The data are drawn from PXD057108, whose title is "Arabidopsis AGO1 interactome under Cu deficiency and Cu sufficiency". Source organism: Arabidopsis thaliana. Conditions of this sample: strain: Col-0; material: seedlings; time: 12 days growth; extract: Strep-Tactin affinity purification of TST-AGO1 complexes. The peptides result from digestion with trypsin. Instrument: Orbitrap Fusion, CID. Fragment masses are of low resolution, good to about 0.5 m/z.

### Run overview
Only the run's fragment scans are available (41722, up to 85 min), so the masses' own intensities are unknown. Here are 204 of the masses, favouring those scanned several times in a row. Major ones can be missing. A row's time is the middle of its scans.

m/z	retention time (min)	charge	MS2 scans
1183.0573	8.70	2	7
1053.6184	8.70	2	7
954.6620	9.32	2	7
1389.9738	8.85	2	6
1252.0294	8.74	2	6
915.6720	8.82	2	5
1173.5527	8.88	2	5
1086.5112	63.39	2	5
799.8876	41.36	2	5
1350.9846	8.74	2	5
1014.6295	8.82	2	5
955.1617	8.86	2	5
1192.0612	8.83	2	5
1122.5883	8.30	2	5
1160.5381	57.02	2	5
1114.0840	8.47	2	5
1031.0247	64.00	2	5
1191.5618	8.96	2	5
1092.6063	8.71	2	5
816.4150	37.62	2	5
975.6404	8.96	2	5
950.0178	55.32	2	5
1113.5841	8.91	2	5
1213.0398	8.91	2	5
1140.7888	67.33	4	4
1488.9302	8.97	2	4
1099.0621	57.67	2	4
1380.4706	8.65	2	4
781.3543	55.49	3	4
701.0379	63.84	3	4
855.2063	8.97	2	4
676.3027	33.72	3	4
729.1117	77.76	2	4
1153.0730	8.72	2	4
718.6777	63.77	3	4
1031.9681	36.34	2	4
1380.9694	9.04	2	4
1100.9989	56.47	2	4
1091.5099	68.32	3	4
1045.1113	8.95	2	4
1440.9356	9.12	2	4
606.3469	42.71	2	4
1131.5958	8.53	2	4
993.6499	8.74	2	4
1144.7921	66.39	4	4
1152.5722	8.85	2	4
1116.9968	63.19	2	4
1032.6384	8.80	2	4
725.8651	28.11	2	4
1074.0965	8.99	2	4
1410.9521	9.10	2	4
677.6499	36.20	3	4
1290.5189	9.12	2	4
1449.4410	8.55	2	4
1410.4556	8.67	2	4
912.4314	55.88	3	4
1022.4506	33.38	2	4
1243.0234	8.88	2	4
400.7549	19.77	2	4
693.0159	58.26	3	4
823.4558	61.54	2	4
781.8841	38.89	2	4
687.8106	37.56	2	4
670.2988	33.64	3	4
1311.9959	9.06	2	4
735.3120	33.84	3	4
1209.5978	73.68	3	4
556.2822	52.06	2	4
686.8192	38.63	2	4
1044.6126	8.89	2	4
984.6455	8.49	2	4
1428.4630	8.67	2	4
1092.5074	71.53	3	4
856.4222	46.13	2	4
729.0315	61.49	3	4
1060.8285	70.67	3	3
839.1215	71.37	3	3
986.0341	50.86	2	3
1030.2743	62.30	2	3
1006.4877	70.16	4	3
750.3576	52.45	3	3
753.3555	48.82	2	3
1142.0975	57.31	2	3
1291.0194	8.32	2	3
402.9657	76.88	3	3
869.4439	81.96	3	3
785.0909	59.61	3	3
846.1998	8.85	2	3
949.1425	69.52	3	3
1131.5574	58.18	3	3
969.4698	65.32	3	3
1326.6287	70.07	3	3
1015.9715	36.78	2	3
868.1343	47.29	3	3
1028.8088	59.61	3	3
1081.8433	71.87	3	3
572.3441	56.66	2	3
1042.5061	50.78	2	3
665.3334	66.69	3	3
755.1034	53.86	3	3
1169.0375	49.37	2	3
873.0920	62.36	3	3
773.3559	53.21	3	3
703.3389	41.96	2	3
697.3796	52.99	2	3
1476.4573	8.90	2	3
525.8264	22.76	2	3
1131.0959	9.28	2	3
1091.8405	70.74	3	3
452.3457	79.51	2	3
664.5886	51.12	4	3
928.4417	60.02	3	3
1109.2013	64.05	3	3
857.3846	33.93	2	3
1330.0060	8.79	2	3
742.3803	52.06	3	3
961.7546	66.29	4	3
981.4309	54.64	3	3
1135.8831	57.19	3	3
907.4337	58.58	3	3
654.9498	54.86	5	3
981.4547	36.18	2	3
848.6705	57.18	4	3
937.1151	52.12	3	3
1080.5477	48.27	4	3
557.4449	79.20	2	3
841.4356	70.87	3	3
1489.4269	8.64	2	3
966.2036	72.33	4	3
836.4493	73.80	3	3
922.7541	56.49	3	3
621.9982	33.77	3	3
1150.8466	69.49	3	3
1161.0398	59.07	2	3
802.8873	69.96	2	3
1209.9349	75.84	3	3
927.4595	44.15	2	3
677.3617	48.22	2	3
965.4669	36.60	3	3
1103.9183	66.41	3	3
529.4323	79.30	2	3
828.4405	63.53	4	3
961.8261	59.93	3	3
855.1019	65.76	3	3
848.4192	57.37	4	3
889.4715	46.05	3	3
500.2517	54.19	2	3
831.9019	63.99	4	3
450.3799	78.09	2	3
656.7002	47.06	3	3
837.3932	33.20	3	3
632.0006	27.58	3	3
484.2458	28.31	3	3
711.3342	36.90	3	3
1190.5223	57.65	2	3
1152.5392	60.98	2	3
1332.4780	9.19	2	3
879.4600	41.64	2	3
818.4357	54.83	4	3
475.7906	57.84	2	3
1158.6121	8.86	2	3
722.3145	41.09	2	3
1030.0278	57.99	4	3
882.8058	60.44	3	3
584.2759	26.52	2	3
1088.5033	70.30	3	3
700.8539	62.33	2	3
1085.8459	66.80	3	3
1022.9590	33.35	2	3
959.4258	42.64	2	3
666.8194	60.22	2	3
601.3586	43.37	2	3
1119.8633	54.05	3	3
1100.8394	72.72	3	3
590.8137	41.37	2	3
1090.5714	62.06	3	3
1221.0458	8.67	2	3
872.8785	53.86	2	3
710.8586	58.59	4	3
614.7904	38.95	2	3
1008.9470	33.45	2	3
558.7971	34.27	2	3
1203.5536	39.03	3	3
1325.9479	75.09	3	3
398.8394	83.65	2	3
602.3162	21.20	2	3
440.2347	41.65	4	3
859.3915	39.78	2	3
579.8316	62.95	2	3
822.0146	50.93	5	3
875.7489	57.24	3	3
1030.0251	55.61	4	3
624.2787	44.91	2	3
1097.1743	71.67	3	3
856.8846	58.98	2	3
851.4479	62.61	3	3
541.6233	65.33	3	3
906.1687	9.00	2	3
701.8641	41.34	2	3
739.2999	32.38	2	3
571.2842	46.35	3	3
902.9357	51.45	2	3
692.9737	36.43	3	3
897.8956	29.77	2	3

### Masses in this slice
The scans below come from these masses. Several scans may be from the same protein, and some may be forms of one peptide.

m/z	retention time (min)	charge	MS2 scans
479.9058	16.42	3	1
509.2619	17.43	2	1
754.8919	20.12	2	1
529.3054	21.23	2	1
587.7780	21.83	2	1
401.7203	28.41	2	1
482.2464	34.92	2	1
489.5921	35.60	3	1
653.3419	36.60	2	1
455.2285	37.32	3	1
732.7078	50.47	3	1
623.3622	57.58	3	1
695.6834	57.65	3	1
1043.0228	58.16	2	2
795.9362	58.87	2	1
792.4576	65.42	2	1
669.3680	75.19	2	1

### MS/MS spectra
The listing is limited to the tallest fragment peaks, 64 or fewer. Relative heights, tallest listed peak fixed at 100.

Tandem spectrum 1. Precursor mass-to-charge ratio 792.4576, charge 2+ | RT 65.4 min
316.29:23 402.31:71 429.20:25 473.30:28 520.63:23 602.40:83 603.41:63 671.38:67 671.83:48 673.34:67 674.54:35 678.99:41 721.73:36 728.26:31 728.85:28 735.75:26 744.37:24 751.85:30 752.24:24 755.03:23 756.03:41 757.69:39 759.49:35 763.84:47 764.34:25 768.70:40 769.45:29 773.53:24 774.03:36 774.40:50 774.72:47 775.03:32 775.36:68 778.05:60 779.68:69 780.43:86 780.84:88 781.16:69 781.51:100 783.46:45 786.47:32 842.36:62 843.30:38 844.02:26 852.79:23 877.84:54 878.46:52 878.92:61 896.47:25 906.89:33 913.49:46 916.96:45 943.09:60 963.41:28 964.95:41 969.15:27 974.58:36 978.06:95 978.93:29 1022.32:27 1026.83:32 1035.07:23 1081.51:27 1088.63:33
Interpretation: LEWEIDPSKLIIK
Probability: 90%
Peak assignments:
b3 429.20
b5 671.38
precursor-H2O^2 783.46
b6 786.47
y8 913.49
y9 1026.83
b9-NH3 1081.51

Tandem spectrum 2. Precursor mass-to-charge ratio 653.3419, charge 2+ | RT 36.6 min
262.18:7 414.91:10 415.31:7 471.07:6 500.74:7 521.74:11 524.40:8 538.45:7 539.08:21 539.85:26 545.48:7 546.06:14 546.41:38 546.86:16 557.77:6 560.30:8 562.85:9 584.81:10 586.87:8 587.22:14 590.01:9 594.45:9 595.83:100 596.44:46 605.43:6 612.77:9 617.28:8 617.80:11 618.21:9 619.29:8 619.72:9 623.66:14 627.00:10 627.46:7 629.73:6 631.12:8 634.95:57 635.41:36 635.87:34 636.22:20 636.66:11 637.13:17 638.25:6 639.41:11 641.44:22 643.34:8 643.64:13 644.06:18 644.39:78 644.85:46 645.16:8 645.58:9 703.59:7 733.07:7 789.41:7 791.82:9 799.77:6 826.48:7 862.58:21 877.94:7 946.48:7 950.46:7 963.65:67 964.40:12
Interpretation: DVKTENMLLDK
Probability: 99%
Peak assignments:
y2 262.18
y9^2 546.41
y10^2 595.83
precursor-H2O^2 644.39
y7 862.58
y8-NH3 946.48
y8 963.65

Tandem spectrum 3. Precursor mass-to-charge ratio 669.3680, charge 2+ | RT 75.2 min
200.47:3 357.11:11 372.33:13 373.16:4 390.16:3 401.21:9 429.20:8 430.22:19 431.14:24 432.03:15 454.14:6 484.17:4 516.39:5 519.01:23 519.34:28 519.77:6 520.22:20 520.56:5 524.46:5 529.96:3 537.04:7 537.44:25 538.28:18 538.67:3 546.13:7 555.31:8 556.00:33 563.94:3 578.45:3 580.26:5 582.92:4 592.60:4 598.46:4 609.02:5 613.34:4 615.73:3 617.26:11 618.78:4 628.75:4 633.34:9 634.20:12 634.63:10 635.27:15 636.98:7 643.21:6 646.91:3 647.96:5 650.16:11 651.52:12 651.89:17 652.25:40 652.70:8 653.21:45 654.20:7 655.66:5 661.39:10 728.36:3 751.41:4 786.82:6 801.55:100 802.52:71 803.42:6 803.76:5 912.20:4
Interpretation: STNRQITFSKR
Probability: 65%
Peak assignments:
y3-H2O 372.33
y3 390.16
b7^2 401.21
a4 431.14
y4-H2O 519.34
y4 537.44
y6 751.41
b7 801.55

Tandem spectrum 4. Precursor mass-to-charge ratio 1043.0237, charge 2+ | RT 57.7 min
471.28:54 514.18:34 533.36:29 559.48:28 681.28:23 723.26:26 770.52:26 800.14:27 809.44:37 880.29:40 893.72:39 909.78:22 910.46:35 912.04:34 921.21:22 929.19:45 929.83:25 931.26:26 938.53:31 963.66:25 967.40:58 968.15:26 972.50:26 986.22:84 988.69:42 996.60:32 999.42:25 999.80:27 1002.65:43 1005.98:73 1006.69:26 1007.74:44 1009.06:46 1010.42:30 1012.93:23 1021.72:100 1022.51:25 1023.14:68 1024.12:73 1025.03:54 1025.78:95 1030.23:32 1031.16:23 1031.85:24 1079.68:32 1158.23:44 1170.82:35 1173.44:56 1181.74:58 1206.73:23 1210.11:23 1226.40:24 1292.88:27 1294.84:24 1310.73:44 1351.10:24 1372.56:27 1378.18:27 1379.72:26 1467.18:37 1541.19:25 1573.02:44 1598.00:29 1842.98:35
Interpretation: AGEAAIVYEHGADIEALMPK
Probability: 90%
Peak assignments:
y5 559.48
y19^2 1007.74
y11 1181.74
y12-H2O 1292.88
y12 1310.73
b14-H2O 1379.72
y14 1573.02
b16 1598.00

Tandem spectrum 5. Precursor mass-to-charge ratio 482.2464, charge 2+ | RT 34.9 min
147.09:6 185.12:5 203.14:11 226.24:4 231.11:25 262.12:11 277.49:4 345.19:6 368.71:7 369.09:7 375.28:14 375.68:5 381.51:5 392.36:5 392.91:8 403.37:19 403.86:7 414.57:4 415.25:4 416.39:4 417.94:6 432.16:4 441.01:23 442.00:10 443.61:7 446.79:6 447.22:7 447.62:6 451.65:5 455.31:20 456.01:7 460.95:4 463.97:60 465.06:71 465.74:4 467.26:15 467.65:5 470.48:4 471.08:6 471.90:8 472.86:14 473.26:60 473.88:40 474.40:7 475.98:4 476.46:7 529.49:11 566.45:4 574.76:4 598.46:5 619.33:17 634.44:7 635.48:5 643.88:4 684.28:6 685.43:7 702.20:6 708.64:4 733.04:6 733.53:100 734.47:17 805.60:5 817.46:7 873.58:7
Interpretation: TENMLLDK
Probability: 99%
Peak assignments:
y1 147.09
a2 203.14
b2 231.11
y2 262.12
b3 345.19
y3 375.28
precursor-H2O^2 473.26
y5 619.33
b6-H2O 684.28
b6-NH3 685.43
y6 733.53
y6 isotope 734.47
b7 817.46

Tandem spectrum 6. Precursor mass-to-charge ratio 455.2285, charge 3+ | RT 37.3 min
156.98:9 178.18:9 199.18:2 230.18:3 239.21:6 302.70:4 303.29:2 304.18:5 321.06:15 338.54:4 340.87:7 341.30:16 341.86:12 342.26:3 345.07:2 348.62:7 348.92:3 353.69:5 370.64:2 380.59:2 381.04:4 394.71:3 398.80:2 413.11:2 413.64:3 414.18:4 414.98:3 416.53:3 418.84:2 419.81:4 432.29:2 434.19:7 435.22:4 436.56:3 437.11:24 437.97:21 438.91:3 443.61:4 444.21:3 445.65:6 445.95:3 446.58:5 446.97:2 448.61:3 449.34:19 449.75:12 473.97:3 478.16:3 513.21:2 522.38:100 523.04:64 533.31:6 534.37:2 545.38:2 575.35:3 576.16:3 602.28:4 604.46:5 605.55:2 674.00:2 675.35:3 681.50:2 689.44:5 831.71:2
Interpretation: C(cam)C(cam)PSALAAVMKR
Probability: 99%
Peak assignments:
y1-H2O 156.98
y2 303.29
b2 321.06
y3 434.19
precursor-H2O^3 449.34
y9^2 473.97
y10^2 522.38
y4 533.31
y4 isotope 534.37
b5 576.16
y5 604.46
y5 isotope 605.55
y6 675.35

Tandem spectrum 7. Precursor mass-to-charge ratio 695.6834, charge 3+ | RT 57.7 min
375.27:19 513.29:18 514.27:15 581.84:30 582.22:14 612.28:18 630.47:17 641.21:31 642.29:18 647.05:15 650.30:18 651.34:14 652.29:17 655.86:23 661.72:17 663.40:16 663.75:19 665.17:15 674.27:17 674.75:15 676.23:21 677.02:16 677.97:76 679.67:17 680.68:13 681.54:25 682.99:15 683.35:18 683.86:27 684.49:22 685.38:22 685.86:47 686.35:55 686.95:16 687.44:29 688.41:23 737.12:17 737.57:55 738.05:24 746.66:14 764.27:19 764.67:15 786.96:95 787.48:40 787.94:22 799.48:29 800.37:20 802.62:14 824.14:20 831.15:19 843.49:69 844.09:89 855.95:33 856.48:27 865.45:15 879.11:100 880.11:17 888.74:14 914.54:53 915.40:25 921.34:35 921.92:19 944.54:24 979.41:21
Interpretation: AGEAAIVYEHGADIEALMPK
Probability: 99%
Peak assignments:
y3 375.27
b6 513.29
b7 612.28
y12^2 655.86
y13^2 737.57
y14^2 786.96
b16^2 799.48
y15^2 843.49
b17^2 855.95
y16^2 879.11
y17^2 914.54
b18^2 921.34

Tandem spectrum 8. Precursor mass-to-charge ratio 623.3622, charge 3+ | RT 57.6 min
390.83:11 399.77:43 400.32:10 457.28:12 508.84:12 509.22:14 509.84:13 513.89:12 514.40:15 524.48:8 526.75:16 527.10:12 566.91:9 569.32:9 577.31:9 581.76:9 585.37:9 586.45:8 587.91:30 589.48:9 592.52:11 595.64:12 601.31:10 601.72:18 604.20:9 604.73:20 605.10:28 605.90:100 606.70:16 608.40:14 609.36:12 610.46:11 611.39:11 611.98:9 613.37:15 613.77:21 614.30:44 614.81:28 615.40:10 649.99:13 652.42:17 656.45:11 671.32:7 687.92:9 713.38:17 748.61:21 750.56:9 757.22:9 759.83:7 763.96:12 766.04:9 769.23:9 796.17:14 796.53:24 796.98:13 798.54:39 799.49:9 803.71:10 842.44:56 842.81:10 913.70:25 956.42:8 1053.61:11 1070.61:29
Against scan 1, this peptide measures about 284.16 Da heavier. Recurring here: scan 1's y8. Moved by the same mass: that scan's b3 to 713.38 (b5 here), b6 to 1070.61 (b8 here).
Interpretation: QRLEWEIDPSKLIIK
Probability: 99%
Peak assignments:
y7^2 399.77
y8^2 457.28
y9^2 513.89
y5 614.30
y11^2 671.32
b5 713.38
b12^2 748.61
y7 798.54
y7 isotope 799.49
b6 842.44
y8 913.70
b8 1070.61

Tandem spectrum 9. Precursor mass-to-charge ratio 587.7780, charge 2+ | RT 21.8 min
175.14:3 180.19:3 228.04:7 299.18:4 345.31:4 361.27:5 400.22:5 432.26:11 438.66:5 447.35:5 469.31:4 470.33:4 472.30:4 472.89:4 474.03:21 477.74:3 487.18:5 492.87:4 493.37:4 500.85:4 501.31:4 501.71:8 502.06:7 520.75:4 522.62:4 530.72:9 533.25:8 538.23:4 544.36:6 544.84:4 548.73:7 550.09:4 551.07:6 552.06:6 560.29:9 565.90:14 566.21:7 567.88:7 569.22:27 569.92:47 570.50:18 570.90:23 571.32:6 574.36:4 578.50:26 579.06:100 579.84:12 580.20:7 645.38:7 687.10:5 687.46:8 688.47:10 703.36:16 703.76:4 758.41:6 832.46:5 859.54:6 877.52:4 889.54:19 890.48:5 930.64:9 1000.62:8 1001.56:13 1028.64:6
Interpretation: NGNGELGATGER
Probability: 99%
Peak assignments:
y1 175.14
y3 361.27
b5 472.30
y11^2 530.72
y5 533.25
precursor-H2O^2 579.06
y7 703.36
y8 832.46
y9 889.54
y9 isotope 890.48
b11 1000.62

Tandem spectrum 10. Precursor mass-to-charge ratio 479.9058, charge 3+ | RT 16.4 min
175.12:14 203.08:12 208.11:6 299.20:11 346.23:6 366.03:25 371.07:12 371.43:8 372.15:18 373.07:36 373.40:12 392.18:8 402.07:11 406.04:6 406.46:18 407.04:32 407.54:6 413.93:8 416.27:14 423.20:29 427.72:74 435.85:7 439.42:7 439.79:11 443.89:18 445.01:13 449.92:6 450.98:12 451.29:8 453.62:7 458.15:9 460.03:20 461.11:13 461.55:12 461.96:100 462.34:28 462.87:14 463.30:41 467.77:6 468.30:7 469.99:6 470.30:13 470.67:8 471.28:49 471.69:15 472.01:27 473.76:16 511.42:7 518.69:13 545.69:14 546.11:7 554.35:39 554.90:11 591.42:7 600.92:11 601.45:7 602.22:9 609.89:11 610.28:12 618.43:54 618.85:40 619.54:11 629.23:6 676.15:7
Interpretation: SDQASEKERPYK
Probability: 90%
Peak assignments:
a2 175.12
b2 203.08
b4 402.07
y3 407.04
b5-H2O 471.28
y8^2 518.69
y9^2 554.35
y10^2 618.43

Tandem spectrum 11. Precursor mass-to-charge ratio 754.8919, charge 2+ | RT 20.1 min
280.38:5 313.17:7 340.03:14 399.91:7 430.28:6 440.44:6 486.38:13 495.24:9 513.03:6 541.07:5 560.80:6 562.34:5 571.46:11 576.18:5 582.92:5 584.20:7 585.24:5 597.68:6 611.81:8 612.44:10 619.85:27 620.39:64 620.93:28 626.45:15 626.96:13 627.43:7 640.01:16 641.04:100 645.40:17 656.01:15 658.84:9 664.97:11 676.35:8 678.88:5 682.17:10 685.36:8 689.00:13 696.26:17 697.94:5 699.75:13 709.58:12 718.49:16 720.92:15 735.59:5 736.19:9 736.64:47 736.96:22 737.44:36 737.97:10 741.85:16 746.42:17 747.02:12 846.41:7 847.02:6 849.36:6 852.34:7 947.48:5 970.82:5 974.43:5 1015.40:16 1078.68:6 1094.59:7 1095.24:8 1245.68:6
Interpretation: TGKQFTEGERVEK
Probability: 90%
Peak assignments:
b5 562.34
y10^2 611.81
b6-H2O 645.40
y7 846.41
b8 849.36
y8 947.48
y9 1094.59

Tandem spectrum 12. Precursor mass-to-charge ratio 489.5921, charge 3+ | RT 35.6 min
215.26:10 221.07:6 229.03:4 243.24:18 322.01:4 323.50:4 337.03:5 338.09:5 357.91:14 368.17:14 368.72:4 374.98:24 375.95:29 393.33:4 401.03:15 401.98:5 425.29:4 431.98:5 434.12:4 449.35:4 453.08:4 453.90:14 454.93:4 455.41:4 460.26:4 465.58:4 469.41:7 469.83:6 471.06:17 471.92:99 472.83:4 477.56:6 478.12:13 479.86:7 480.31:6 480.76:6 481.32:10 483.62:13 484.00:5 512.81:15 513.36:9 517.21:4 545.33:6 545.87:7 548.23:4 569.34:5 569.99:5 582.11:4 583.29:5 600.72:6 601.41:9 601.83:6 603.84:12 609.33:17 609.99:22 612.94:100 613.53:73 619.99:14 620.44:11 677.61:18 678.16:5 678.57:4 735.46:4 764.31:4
Interpretation: LESISAMPAYKEK
Probability: 99%
Peak assignments:
a2 215.26
b2 243.24
b7-H2O^2 357.91
y6^2 368.17
precursor-H2O^3 483.62
y9^2 512.81
y10^2 569.34
b6 601.41
y11-H2O^2 603.84
y11^2 612.94
y12^2 677.61
y6 735.46

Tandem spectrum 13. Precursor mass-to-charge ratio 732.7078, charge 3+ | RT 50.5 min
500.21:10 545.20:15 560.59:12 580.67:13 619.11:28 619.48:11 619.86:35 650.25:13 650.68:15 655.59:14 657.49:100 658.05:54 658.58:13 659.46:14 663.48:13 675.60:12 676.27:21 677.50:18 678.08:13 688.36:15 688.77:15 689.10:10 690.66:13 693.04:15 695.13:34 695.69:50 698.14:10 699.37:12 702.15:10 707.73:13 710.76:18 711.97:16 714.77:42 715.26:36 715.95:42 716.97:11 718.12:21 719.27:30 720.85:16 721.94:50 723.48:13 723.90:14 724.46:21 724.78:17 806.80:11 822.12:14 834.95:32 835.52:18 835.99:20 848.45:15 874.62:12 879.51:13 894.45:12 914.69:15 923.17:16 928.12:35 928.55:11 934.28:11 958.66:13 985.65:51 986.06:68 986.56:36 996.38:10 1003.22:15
Interpretation: LLDWGEEGHRSEAEIVSLR
Probability: 98%
Peak assignments:
y10^2 580.67
y17^3 657.49
y18^3 695.13
y15^2 834.95
y16^2 928.12
y17^2 985.65

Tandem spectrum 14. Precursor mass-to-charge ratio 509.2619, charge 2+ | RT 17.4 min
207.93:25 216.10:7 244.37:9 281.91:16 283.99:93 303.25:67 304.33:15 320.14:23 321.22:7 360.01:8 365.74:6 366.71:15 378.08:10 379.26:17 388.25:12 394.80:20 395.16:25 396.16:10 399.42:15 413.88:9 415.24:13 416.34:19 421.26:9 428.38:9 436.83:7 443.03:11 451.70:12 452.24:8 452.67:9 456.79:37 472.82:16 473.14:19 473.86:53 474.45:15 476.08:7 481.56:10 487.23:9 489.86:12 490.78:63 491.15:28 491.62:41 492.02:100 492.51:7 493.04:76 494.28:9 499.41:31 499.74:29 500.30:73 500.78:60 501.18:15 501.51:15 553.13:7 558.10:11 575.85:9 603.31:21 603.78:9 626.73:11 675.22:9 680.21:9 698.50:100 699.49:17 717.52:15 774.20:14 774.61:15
Interpretation: YRPGENGPK
Probability: 95%
Peak assignments:
b2 320.14
y4 415.24
precursor-H2O^2 500.30
b5 603.31
y7 698.50
y7 isotope 699.49
b6 717.52
b7 774.20

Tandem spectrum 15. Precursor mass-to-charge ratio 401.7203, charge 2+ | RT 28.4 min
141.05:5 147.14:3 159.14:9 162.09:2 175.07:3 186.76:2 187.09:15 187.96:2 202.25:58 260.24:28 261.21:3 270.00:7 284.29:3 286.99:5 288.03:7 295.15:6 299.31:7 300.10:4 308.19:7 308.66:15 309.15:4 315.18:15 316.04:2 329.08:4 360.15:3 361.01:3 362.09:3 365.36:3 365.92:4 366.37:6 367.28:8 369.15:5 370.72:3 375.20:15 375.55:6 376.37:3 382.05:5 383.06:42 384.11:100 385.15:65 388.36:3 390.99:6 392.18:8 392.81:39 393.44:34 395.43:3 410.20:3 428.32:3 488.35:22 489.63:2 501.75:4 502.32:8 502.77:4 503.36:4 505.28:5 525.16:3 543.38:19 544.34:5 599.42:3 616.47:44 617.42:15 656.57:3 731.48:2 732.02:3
Interpretation: ADQIDLK
Probability: 99%
Peak assignments:
y1 147.14
a2 159.14
b2 187.09
y2 260.24
y5^2 308.66
b3 315.18
y3 375.20
precursor-H2O^2 392.81
b4-H2O 410.20
b4 428.32
y4 488.35
b5 543.38
b5 isotope 544.34
y5-NH3 599.42
y5 616.47
y5 isotope 617.42
y6 731.48

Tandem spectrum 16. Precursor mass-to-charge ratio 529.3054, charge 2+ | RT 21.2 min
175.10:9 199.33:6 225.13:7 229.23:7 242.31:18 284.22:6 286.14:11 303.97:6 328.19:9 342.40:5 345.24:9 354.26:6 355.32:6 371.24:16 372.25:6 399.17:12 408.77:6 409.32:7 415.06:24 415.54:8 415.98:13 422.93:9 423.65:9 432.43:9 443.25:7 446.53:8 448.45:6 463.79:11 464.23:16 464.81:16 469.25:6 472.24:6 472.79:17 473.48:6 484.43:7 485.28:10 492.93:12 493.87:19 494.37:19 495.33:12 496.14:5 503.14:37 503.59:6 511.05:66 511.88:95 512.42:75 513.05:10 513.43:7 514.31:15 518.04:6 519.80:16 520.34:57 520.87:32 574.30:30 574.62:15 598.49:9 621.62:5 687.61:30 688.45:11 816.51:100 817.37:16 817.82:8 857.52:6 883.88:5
Interpretation: IQELAAKER
Probability: 99%
Peak assignments:
y1 175.10
b2-NH3 225.13
b2 242.31
y2-H2O 286.14
b3-NH3 354.26
b3 371.24
b3 isotope 372.25
y7^2 408.77
y3 432.43
y8^2 472.79
b4 484.43
y4-H2O 485.28
y4 503.14
precursor-H2O^2 520.34
y5 574.30
y6 687.61
y6 isotope 688.45
y7 816.51
y7 isotope 817.37

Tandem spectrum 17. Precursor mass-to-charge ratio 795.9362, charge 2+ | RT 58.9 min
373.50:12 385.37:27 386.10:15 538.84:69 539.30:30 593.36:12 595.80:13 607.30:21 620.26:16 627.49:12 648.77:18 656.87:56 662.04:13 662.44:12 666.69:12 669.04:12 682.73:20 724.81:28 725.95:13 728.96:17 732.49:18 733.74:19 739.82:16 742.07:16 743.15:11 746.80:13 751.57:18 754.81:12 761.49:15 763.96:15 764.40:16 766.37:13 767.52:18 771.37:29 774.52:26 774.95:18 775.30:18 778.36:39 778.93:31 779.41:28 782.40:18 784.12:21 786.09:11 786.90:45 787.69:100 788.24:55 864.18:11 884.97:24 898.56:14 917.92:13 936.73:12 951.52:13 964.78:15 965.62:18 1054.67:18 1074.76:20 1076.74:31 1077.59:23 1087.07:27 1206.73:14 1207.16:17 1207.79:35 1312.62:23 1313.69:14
Interpretation: RLDLESLVQFNTR
Probability: 90%
Peak assignments:
b3 385.37
b5 627.49
y6 764.40
precursor-H2O^2 786.90
b9 1054.67
y10 1206.73

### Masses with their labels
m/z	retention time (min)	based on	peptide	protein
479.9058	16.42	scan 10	SDQASEKERPYK	NUP98A
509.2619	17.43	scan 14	YRPGENGPK	NUP98A
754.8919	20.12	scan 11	TGKQFTEGERVEK	NUP98A
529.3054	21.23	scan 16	IQELAAKER	NUP98A (or a close relative)
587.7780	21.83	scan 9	NGNGELGATGER	NUP98A
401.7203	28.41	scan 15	ADQIDLK	CBC2 (or a close relative)
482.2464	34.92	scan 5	TENMLLDK	CBC2 (or a close relative)
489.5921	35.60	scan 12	LESISAMPAYKEK	NUP98A
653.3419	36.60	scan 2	DVKTENMLLDK	CBC2 (or a close relative)
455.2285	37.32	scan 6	C(cam)C(cam)PSALAAVMKR	CBC2
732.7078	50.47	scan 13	LLDWGEEGHRSEAEIVSLR	CBC2
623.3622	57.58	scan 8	QRLEWEIDPSKLIIK	CBC2
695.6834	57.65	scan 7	AGEAAIVYEHGADIEALMPK	NUP98A
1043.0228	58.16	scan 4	AGEAAIVYEHGADIEALMPK	NUP98A
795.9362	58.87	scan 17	RLDLESLVQFNTR	NUP98A
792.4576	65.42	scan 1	LEWEIDPSKLIIK	CBC2
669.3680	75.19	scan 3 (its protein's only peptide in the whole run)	STNRQITFSKR (uncertain)	MADS-box domain-containing protein (A0A654EV27), if the peptide is right (rests on one peptide)

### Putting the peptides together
- Scans 1, 2, 5, 6, 8, 13 and 15: 7 peptides of Serine/threonine-protein kinase 52 (CBC2, Q9FGB1). These scans cover residues 11-17, 71-85, 110-128, 227-237 and 326-337 of its 385 residues. 3 of the peptides could also come from a close relative.
- Scans 4, 7, 9, 10, 11, 12, 14, 16 and 17: 8 peptides of Nuclear pore complex protein NUP98A (NUP98A, Q8RY25). These scans cover residues 369-381, 735-743, 817-828, 845-856, 863-882, 894-902, 934-946 and 982-994 of its 1041 residues. 1 of the peptides could also come from a close relative.